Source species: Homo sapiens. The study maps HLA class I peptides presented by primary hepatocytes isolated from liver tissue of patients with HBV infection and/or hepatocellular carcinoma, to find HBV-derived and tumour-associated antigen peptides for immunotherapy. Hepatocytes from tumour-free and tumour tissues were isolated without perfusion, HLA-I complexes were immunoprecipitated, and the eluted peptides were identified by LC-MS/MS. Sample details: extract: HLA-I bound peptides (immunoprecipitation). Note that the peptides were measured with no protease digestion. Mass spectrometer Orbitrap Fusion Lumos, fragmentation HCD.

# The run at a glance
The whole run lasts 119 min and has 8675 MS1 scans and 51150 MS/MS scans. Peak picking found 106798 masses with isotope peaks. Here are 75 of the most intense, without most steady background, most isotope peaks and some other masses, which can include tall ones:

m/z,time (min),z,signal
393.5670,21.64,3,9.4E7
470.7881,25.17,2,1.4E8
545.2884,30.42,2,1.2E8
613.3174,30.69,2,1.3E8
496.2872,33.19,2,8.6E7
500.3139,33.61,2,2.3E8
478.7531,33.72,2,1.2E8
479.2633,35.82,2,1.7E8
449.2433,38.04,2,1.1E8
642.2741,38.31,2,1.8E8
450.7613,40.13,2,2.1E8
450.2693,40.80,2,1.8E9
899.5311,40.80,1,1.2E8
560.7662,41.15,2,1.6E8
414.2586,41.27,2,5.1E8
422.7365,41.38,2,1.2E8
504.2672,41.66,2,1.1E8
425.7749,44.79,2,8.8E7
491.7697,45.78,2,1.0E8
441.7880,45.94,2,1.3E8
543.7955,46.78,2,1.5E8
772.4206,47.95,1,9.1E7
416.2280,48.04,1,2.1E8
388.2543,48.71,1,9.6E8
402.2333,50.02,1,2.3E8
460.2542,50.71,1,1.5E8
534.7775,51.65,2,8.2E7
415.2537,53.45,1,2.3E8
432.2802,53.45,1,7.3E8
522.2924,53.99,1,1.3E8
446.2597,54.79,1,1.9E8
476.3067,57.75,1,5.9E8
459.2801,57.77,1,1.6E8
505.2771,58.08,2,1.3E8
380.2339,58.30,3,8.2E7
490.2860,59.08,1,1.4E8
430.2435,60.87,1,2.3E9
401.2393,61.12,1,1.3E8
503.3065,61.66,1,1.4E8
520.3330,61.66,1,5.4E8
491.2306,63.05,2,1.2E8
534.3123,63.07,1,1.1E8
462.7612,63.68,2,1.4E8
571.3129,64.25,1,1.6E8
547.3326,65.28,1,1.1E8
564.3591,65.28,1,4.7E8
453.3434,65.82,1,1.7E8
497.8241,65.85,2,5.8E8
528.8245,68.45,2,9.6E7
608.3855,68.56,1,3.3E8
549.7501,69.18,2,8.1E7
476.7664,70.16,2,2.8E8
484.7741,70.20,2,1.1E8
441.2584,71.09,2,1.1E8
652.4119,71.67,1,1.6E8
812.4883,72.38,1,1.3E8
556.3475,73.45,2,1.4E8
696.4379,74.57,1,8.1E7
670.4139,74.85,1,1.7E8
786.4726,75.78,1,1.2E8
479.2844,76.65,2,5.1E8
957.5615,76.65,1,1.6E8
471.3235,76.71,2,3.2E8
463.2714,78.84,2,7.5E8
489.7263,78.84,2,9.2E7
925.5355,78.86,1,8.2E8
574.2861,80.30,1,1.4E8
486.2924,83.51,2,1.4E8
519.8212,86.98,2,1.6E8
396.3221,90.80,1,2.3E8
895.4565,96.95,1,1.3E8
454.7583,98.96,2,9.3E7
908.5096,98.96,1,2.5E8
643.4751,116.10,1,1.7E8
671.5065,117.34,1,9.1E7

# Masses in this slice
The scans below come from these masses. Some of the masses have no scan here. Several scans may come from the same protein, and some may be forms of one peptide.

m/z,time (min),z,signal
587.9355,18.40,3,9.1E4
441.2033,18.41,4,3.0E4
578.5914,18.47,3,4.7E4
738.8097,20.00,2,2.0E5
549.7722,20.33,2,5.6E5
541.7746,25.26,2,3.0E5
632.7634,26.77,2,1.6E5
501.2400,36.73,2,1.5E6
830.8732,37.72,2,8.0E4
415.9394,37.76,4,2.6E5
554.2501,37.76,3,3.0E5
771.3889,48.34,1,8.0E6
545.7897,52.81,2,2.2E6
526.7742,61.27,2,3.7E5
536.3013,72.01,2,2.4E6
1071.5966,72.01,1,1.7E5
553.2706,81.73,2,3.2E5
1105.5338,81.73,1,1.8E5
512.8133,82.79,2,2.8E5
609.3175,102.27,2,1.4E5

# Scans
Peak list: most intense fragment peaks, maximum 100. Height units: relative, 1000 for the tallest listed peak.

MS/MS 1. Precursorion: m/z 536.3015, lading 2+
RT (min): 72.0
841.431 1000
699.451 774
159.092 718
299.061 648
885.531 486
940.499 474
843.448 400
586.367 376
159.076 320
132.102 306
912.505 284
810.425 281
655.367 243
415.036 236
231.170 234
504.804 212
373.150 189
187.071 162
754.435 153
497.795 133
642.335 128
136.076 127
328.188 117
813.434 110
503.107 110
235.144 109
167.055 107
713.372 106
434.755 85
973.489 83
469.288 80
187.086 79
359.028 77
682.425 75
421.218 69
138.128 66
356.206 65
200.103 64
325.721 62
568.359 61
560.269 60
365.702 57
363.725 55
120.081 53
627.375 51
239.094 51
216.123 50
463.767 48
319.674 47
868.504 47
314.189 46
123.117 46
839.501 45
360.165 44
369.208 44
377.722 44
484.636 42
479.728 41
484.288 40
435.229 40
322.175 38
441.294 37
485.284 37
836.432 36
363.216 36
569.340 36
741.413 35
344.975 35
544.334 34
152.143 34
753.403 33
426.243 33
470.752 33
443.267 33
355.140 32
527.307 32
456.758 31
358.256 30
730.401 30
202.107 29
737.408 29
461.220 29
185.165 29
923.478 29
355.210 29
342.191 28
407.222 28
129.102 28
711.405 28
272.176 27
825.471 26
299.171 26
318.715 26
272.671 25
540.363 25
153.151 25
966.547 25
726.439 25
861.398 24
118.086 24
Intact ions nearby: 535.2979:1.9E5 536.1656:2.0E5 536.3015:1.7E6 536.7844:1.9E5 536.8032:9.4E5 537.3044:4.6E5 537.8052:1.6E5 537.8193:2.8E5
Fragment annotation: y1 at 132.102 | y2 at 231.170 | y5 at 586.367 | y6 at 699.451 | y7 at 885.531 | y7^2 at 443.267 | b2 at 187.071 | b3 at 373.150 | b5 at 642.335 | b6 at 713.372 | b7 at 841.431 | b7^2 at 421.218 | b8 at 940.499 | b8^2 at 470.752 | y5-NH3 at 569.340 | y6-NH3 at 682.425 | y7-NH3 at 868.504 | y7-NH3^2 at 434.755 | b3-H2O at 355.140 | b8-NH3 at 923.478 | a2 at 159.076 | a7 at 813.434 | a8 at 912.505 | internal-AQ at 200.103 | internal-AQV at 299.171 | internal-RAQ at 356.206 | internal-LRAQ at 469.288 | internal-AWLR at 527.307 | imm W at 159.092
Candidates, best first:
* DAWLRAQVI (confident)

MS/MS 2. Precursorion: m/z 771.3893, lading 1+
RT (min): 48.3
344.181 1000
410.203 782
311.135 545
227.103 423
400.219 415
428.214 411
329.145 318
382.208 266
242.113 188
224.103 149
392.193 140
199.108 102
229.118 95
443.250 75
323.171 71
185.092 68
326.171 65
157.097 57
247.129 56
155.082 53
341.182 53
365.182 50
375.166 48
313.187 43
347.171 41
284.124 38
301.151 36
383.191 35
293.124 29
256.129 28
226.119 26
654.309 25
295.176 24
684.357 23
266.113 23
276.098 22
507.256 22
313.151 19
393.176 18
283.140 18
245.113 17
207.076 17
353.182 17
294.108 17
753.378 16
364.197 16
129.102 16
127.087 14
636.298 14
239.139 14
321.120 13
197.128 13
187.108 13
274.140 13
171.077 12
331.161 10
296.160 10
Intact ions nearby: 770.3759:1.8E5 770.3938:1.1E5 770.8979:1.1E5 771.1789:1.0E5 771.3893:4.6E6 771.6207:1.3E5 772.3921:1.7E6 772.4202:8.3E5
Fragment annotation: y2 at 247.129 | y3 at 344.181 | y4 at 443.250 | y7 at 684.357 | b2 at 185.092 | b3 at 242.113 | b4 at 329.145 | b5 at 428.214 | b7 at 654.309 | y2-H2O at 229.118 | y3-H2O at 326.171 | b4-H2O at 311.135 | b5-H2O at 410.203 | b6-H2O at 507.256 | b7-H2O at 636.298 | a2 at 157.097 | a4 at 301.151 | a5 at 400.219 | precursor-H2O at 753.378 | internal-PG-CO at 127.087 | internal-PG at 155.082 | internal-SV at 187.108 | internal-VP at 197.128 | internal-PE-CO at 199.108 | internal-PE at 227.103 | internal-PGSV at 341.182
Candidates, best first:
* SPGSVPEV (confident)

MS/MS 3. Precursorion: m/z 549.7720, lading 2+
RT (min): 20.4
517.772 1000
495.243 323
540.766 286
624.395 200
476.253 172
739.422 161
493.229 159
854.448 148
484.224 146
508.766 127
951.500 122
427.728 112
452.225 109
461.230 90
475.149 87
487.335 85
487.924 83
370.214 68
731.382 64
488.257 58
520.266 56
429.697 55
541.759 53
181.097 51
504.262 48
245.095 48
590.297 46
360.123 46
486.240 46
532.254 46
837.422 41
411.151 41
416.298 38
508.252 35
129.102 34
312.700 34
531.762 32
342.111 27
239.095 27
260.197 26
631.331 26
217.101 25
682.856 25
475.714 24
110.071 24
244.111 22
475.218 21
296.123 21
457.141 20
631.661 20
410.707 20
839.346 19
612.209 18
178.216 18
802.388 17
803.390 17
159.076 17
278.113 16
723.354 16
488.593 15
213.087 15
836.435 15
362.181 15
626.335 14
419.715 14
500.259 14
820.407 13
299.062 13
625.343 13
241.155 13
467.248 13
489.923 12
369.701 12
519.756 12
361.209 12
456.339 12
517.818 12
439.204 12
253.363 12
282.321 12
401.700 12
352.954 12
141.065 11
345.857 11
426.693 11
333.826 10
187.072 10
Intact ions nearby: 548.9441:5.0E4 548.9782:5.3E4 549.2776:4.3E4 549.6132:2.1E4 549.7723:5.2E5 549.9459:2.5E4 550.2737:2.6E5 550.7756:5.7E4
Fragment annotation: y2 at 260.197 | y3 at 416.298 | y4 at 487.335 | y5 at 624.395 | y5^2 at 312.700 | y6 at 739.422 | y6^2 at 370.214 | y7 at 854.448 | y7^2 at 427.728 | y8 at 951.500 | y8^2 at 476.253 | b2 at 245.095 | b3 at 360.123 | b4 at 475.149 | b5 at 612.209 | b7 at 839.346 | b8^2 at 484.224 | y6-H2O^2 at 361.209 | y7-H2O at 836.435 | y7-NH3 at 837.422 | y8-H2O^2 at 467.248 | b2-CH4SO at 181.097 | b3-CH4SO at 296.123 | b3-H2O at 342.111 | b4-CH4SO at 411.151 | b4-H2O at 457.141 | b8-H2O^2 at 475.218 | b8-NH3^2 at 475.714 | a2 at 217.101 | precursor-CH4SO^2 at 517.772 | precursor-H2O^2 at 540.766 | imm H at 110.071
Candidates, best first:
* M[+15.9949]PDDHARKI (confident)

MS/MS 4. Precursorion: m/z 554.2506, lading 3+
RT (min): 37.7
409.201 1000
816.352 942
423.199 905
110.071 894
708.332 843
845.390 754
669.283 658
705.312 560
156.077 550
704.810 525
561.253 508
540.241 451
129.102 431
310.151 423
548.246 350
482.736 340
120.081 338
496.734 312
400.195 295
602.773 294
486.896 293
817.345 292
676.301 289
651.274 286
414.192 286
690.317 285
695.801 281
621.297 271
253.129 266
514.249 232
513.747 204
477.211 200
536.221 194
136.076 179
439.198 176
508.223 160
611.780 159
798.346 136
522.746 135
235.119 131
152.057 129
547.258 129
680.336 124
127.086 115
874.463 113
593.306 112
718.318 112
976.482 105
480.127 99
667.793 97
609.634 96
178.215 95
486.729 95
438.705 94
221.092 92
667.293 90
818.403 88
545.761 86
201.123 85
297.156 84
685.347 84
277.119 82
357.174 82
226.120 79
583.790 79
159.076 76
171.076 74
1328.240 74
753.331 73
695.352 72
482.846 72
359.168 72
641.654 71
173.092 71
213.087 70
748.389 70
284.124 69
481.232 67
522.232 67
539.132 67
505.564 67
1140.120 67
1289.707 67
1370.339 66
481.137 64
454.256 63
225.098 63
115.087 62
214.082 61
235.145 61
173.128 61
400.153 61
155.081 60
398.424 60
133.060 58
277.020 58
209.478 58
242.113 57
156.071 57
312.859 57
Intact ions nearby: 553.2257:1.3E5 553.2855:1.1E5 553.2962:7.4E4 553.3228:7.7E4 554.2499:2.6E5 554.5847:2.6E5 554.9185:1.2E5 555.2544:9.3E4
Fragment annotation: y1 at 156.077 | y2 at 253.129 | y3 at 310.151 | y4 at 439.198 | y5 at 540.241 | y6 at 669.283 | y7 at 816.352 | y8^2 at 477.211 | y12^3 at 486.896 | b3 at 359.168 | b4 at 522.232 | b5 at 621.297 | b6 at 708.332 | b7 at 845.390 | b7^2 at 423.199 | b8^2 at 496.734 | b9^2 at 561.253 | b10^2 at 611.780 | b11^2 at 676.301 | b12^2 at 704.810 | b13^2 at 753.331 | y2-H2O at 235.119 | y6-H2O at 651.274 | y7-H2O at 798.346 | b6-H2O at 690.317 | b7-H2O^2 at 414.192 | b10-H2O^2 at 602.773 | b11-H2O^2 at 667.293 | b12-H2O^2 at 695.801 | a5 at 593.306 | a6 at 680.336 | precursor-H2O^3 at 548.246 | internal-GP-CO at 127.086 | internal-GP at 155.081 | internal-SH at 225.098 | internal-FE at 277.119 | internal-EGP at 284.124 | imm H at 110.071 | imm F at 120.081 | imm Y at 136.076 | b11-H2O^2 isotope at 667.793 | b12^2 isotope at 705.312
Candidates, best first:
* SDRYVSHFETEGPH (confident)

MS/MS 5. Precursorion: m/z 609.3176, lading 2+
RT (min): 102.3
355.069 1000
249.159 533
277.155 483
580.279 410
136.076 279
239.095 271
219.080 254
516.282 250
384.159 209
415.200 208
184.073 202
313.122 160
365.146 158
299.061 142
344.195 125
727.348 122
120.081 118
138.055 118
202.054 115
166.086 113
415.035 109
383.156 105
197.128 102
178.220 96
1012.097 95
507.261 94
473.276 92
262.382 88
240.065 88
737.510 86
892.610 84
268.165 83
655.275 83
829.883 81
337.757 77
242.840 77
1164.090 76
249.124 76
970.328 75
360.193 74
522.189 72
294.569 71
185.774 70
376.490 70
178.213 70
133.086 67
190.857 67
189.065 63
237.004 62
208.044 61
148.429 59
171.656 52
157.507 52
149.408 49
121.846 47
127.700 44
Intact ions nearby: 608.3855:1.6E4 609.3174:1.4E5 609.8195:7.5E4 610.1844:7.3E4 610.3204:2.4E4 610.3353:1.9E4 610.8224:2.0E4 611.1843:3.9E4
Fragment annotation: y1 at 166.086 | y2 at 313.122 | y3 at 384.159 | y5 at 580.279 | y6 at 727.348 | b2 at 277.155 | y2-CH4SO at 249.124 | y5-CH4SO at 516.282 | b4-H2O at 473.276 | a2 at 249.159 | internal-PVA at 268.165 | internal-FPV at 344.195 | internal-PVAM[+15.9949] at 415.200 | imm F at 120.081 | imm Y at 136.076
Candidates, best first:
* IYLTFPVAM[+15.9949]F (confident)

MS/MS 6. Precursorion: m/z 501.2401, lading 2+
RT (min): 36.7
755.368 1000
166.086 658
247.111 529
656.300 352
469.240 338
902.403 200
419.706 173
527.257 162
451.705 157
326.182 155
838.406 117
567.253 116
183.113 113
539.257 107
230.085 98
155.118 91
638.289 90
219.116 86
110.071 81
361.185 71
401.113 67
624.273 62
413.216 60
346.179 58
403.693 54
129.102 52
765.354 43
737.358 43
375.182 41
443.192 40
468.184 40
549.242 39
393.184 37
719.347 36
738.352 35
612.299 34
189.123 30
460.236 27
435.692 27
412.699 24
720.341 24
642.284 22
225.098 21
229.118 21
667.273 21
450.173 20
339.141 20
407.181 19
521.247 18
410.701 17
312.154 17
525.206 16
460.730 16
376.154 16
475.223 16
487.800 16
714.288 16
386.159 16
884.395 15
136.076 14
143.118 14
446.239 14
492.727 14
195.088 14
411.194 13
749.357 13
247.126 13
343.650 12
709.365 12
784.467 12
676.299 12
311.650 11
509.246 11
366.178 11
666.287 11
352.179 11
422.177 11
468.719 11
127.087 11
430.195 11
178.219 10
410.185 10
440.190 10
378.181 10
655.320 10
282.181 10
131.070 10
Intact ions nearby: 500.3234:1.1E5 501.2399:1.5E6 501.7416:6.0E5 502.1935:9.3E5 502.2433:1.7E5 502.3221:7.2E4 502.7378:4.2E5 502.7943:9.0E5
Fragment annotation: y2 at 189.123 | y3 at 326.182 | y4 at 413.216 | y5 at 527.257 | y6 at 656.300 | y7 at 755.368 | y8 at 902.403 | y8^2 at 451.705 | b2 at 247.111 | b3 at 346.179 | b4 at 475.223 | b6 at 676.299 | b7^2 at 407.181 | b8^2 at 435.692 | y5-H2O at 509.246 | y6-H2O at 638.289 | y7-H2O at 737.358 | y8-CH4SO at 838.406 | y8-H2O at 884.395 | y8-CH4SO^2 at 419.706 | y8-NH3^2 at 443.192 | b2-CH4SO at 183.113 | b3-CH4SO at 282.181 | b6-CH4SO at 612.299 | b7-CH4SO at 749.357 | a2 at 219.116 | precursor-CH4SO^2 at 469.240 | precursor-NH3^2 at 492.727 | internal-HG at 195.088 | internal-SH at 225.098 | internal-VE at 229.118 | internal-NSH at 339.141 | internal-M[+15.9949]VE at 376.154 | internal-VENS at 430.195 | internal-ENSH at 468.184 | imm H at 110.071
Candidates, best first:
* VM[+15.9949]VENSHGL (confident)

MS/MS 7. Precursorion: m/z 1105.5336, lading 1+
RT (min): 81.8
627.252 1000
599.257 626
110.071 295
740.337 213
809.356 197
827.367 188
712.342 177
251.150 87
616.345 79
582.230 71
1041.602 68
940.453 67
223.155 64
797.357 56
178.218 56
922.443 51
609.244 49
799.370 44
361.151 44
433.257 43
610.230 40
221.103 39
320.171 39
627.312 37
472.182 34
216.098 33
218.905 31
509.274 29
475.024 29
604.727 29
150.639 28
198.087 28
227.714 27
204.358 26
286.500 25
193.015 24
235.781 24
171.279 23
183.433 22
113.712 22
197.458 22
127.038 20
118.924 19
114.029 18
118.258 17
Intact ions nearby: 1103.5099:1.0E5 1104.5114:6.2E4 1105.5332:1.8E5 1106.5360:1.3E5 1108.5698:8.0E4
Fragment annotation: y5 at 616.345 | b5 at 627.252 | b6 at 740.337 | b7 at 827.367 | b8 at 940.453 | b4-H2O at 472.182 | b5-H2O at 609.244 | b5-NH3 at 610.230 | b7-H2O at 809.356 | b8-H2O at 922.443 | a5 at 599.257 | a6 at 712.342 | a7 at 799.370 | internal-SQ-H2O at 198.087 | internal-SQ at 216.098 | internal-HI-CO at 223.155 | internal-HI at 251.150 | imm H at 110.071
Candidates, best first:
* [-17.0265]-QYSQHISLF (confident)

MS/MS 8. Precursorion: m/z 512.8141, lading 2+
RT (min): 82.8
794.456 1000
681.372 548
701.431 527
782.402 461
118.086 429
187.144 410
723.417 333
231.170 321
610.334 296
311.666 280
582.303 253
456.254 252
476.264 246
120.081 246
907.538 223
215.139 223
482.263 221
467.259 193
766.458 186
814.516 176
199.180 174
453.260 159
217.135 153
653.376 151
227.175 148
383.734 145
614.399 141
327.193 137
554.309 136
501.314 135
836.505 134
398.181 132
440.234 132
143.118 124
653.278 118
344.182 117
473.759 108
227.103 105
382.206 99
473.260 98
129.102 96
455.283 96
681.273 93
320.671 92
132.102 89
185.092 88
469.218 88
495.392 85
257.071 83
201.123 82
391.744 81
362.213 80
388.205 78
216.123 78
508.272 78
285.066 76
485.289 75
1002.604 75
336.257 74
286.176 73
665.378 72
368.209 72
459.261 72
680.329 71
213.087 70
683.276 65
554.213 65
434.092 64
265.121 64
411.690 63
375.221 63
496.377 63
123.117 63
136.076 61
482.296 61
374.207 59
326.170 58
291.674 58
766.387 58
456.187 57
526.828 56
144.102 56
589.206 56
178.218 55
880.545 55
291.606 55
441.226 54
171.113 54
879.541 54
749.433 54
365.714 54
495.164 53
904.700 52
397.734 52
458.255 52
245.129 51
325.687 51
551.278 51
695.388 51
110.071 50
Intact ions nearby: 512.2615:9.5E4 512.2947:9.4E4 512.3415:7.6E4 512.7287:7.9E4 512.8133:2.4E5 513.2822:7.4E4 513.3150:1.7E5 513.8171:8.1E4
Fragment annotation: y1 at 118.086 | y2 at 231.170 | b4 at 440.234 | b6 at 610.334 | b7 at 681.372 | b8 at 794.456 | b9 at 907.538 | a7 at 653.376 | a8 at 766.458 | a9 at 879.541 | a9 isotope at 880.545
Candidates, best first:
* WGPVLGALLV (leaning)
* VPGWGIALLV (doubtful)
Another sequence also explains some of the peaks.

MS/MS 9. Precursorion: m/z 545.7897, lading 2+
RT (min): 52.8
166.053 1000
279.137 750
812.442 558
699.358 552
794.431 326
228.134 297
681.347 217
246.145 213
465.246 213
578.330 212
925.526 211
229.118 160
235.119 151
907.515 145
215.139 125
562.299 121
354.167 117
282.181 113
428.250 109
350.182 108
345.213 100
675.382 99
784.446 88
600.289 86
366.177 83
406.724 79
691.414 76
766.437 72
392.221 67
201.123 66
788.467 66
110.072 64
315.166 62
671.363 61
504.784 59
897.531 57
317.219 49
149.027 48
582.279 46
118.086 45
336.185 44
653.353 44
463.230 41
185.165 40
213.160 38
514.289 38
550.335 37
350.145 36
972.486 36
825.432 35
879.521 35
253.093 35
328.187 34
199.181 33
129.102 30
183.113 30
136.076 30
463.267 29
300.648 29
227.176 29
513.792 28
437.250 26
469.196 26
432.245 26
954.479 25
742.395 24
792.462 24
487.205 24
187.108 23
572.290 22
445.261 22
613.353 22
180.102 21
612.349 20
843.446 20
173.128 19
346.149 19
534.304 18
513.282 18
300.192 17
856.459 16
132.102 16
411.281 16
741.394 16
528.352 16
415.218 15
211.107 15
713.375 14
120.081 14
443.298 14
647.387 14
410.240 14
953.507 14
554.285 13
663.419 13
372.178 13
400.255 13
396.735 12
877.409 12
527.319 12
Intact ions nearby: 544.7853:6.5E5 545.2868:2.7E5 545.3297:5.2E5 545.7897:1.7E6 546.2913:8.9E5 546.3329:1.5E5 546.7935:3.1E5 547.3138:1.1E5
Fragment annotation: y1 at 166.053 | y2 at 279.137 | y3 at 392.221 | y7 at 856.459 | y8 at 953.507 | b2 at 235.119 | b3 at 372.178 | b4 at 487.205 | b5 at 600.289 | b5^2 at 300.648 | b6 at 699.358 | b6^2 at 350.182 | b7 at 812.442 | b7^2 at 406.724 | b8 at 925.526 | b8^2 at 463.267 | y2-CH4SO at 215.139 | y7-CH4SO at 792.462 | b3-H2O at 354.167 | b4-H2O at 469.196 | b5-H2O at 582.279 | b6-H2O at 681.347 | b7-H2O at 794.431 | b8-H2O at 907.515 | a6 at 671.363 | a7 at 784.446 | a8 at 897.531 | precursor-CH4SO^2 at 513.792 | internal-LV-CO at 185.165 | internal-IL-CO at 199.181 | internal-DL-CO at 201.123 | internal-LV at 213.160 | internal-IL at 227.176 | internal-DL at 229.118 | internal-HD at 253.093 | internal-DLV at 328.187 | internal-PHD at 350.145 | internal-HDL at 366.177 | internal-PHDL at 463.230 | internal-HDLV at 465.246 | internal-PHDLV at 562.299 | internal-PHDLVI at 675.382 | imm H at 110.072
Candidates, best first:
* HPHDLVILM[+15.9949] (confident)

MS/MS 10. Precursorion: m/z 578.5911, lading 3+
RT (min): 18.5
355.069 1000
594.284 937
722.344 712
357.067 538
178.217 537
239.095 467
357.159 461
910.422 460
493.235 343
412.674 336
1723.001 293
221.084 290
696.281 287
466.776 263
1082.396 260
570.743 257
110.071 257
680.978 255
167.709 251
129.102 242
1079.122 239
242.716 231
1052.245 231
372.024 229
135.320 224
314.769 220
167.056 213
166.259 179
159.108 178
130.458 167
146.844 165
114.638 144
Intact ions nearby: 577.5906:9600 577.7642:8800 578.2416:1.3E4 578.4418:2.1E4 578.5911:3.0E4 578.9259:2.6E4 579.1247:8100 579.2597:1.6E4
Fragment annotation: y5 at 493.235 | y6 at 594.284 | y7 at 722.344 | y9 at 910.422 | b7 at 696.281 | b8^2 at 412.674 | b11^2 at 570.743 | imm H at 110.071
Candidates, best first:
* HGHSGYGQSTQTGSRSS (fairly confident)

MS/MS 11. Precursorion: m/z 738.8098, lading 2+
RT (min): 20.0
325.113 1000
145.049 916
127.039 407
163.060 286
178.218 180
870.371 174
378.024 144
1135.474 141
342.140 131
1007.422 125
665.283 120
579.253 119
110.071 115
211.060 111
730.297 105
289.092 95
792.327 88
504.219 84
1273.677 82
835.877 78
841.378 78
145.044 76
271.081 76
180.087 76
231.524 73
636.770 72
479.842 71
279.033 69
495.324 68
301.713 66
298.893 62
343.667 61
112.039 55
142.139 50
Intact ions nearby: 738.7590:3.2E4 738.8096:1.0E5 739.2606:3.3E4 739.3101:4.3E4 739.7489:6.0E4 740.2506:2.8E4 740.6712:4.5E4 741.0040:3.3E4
Fragment annotation: y3 at 342.140 | y9 at 870.371 | b1 at 112.039 | b7 at 792.327 | b10 at 1007.422 | b10^2 at 504.219 | b11 at 1135.474 | b12^2 at 636.770 | b13^2 at 665.283 | precursor-NH3^2 at 730.297 | imm H at 110.071
Candidates, best first:
* [-17.0265]-QEQTHGQAGSQHGE (confident)

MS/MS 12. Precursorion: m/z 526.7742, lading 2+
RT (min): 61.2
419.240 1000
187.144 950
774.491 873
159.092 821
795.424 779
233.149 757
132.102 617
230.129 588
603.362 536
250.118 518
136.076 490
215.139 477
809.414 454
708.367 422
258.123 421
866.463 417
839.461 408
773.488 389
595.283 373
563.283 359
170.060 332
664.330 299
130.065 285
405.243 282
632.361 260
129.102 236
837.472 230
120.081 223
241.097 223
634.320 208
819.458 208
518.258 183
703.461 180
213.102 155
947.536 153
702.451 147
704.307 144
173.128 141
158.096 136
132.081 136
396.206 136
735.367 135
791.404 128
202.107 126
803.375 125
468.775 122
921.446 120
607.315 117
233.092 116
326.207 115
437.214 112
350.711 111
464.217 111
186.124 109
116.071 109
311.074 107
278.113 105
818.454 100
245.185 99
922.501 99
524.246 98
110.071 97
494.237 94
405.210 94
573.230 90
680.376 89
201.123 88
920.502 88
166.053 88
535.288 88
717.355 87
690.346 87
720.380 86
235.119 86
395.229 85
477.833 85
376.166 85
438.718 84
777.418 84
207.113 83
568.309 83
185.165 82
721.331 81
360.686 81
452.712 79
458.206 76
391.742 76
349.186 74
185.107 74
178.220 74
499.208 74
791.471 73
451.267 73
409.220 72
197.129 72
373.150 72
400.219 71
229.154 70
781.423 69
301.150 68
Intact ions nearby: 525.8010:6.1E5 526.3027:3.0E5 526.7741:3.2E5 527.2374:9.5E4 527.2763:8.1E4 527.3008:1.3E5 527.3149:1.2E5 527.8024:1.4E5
Fragment annotation: y1 at 132.102 | y2 at 233.149 | y6 at 632.361 | y7 at 795.424 | y8 at 866.463 | b2 at 258.123 | b6 at 721.331 | b8 at 921.446 | y2-H2O at 215.139 | y7-H2O at 777.418 | b6-NH3 at 704.307 | b7-NH3 at 803.375 | b8-NH3^2 at 452.712 | a2 at 230.129 | precursor-NH3^2 at 518.258 | internal-GKD at 301.150 | internal-YGK at 349.186 | internal-GKDV at 400.219 | internal-YGKD at 464.217 | imm Y at 136.076 | imm W at 159.092
Candidates, best first:
* WAYGKDVTI (confident)

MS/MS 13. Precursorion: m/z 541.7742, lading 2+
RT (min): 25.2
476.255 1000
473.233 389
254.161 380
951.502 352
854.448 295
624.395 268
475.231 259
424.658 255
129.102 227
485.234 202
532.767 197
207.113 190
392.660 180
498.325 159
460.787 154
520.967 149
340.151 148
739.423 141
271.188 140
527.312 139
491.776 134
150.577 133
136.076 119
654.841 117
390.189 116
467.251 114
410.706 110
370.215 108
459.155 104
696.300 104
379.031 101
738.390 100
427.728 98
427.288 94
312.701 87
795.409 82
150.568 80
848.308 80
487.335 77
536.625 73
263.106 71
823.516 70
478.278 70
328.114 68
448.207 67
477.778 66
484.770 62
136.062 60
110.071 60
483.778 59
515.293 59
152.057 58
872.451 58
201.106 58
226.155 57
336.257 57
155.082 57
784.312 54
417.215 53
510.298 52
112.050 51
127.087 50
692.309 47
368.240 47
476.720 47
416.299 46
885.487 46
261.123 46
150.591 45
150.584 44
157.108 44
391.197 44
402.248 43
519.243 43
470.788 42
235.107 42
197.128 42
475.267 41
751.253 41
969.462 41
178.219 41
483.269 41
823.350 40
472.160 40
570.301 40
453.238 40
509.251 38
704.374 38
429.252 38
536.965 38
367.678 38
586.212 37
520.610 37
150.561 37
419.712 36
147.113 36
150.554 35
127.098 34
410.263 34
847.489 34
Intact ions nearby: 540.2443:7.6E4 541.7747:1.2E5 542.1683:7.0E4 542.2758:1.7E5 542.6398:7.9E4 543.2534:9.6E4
Relative to scan 3, the neutral mass is about 16.00 Da lighter. Shared peaks include scan 3's y5, y5^2, y6, y6^2, y7, y7^2, y8 and y8^2. Shifted by that mass: that scan's b4 to 459.155, b7 to 823.350.
Fragment annotation: y3 at 416.299 | y4 at 487.335 | y5 at 624.395 | y5^2 at 312.701 | y6 at 739.423 | y6^2 at 370.215 | y7 at 854.448 | y7^2 at 427.728 | y8 at 951.502 | y8^2 at 476.255 | b4 at 459.155 | b7 at 823.350 | y8-H2O^2 at 467.251 | a2 at 201.106 | precursor-H2O^2 at 532.767 | internal-PDD at 328.114 | internal-PDDHAR at 692.309 | imm H at 110.071
Candidates, best first:
* MPDDHARKI (confident)

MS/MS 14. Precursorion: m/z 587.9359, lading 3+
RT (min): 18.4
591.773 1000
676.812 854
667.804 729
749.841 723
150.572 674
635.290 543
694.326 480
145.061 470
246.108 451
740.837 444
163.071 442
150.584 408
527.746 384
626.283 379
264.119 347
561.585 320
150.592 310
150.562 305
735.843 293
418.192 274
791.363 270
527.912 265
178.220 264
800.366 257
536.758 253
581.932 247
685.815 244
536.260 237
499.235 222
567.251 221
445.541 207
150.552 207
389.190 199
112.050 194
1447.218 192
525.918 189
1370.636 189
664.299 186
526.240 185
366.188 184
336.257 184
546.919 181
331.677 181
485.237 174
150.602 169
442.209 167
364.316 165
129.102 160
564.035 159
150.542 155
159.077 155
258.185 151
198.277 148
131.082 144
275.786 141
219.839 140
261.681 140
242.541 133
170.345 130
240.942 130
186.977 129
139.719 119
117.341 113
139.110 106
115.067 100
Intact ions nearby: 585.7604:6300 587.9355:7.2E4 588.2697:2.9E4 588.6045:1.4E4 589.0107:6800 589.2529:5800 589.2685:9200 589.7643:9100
Fragment annotation: y2 at 163.071 | y3 at 264.119 | b7^2 at 389.190 | b9^2 at 499.235 | b10^2 at 527.746 | b11^2 at 591.773 | b12^2 at 635.290 | b13 at 1370.636 | b13^2 at 685.815 | b14^2 at 749.841 | b15^2 at 800.366 | y2-H2O at 145.061 | y3-H2O at 246.108 | b5-NH3 at 536.260 | b12-H2O^2 at 626.283 | b13-H2O^2 at 676.812 | b14-H2O^2 at 740.837 | b15-H2O^2 at 791.363 | precursor-H2O^3 at 581.932 | internal-TG-CO at 131.082 | internal-TG at 159.077 | internal-STQT at 418.192
Candidates, best first:
* TTRHGHSGYGQSTQTGS (confident)

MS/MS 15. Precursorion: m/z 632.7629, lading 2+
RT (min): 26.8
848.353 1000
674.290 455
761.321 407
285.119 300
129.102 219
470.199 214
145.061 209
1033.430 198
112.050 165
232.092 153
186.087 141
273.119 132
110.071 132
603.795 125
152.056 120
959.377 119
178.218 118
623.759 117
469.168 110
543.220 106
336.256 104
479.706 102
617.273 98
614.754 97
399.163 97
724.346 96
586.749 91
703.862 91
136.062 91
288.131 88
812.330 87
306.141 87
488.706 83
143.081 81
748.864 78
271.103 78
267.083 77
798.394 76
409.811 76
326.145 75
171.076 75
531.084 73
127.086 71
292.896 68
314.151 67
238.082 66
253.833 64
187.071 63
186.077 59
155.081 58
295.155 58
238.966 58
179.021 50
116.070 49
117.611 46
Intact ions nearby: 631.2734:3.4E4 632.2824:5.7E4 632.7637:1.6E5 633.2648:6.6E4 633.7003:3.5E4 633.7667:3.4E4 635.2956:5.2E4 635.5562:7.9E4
Fragment annotation: y2 at 285.119 | y4 at 470.199 | y5 at 617.273 | y6 at 674.290 | y7 at 761.321 | y8 at 848.353 | y9^2 at 488.706 | y10 at 1033.430 | b2 at 145.061 | b3 at 232.092 | y9-NH3 at 959.377 | y9-H2O^2 at 479.706 | b4-H2O at 271.103 | b5-H2O at 399.163 | precursor-H2O^2 at 623.759 | internal-GQ at 186.087 | internal-SGQ at 273.119 | imm H at 110.071
Candidates, best first:
* SGSGQSSGFGQHE (confident)

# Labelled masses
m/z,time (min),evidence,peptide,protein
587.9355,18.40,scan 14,TTRHGHSGYGQSTQTGS,"FLG2, a contaminant"
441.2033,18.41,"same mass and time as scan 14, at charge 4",TTRHGHSGYGQSTQTGS,"FLG2, a contaminant"
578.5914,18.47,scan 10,HGHSGYGQSTQTGSRSS,"FLG2, a contaminant"
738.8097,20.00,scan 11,[-17.0265]-QEQTHGQAGSQHGE,"FLG2, a contaminant"
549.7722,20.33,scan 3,M[+15.9949]PDDHARKI,TTC17
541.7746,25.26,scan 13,MPDDHARKI,TTC17
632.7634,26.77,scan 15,SGSGQSSGFGQHE,"FLG2, a contaminant"
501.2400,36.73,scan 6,VM[+15.9949]VENSHGL,C4B (or a close relative)
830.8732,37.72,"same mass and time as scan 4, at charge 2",SDRYVSHFETEGPH,C4B (or a close relative)
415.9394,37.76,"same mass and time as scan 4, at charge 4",SDRYVSHFETEGPH,C4B (or a close relative)
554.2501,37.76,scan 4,SDRYVSHFETEGPH,C4B (or a close relative)
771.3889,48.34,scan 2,SPGSVPEV,C4B (or a close relative)
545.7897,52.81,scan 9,HPHDLVILM[+15.9949],TTC17
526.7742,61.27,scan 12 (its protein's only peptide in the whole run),WAYGKDVTI,SESTD1 (rests on one peptide)
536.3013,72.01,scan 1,DAWLRAQVI,TDRD7
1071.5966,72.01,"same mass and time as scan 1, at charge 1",DAWLRAQVI,TDRD7
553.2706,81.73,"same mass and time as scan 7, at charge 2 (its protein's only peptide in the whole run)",[-17.0265]-QYSQHISLF,NOSTRIN (rests on one peptide)
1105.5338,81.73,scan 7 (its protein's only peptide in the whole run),[-17.0265]-QYSQHISLF,NOSTRIN (rests on one peptide)
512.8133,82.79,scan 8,WGPVLGALLV (uncertain),-
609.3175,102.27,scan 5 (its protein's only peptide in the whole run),IYLTFPVAM[+15.9949]F,PET100 (rests on one peptide)

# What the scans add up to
- Scans 2, 4 and 6: 3 peptides of Complement C4-B (C4B, P0C0L5). These scans cover residues 176-184, 411-418 and 1508-1521 of its 1744 residues. Each could also come from a close relative.
- Scans 3, 9 and 13: 2 peptides of Tetratricopeptide repeat protein 17 (TTC17, Q96AE7). These scans cover residues 62-70 and 580-588 of its 1141 residues.
- Scans 10, 11, 14 and 15: 4 peptides of Filaggrin-2 (FLG2, Q5D862), a common contaminant. These scans cover residues 598-610, 1443-1456 and 2304-2323 of its 2391 residues.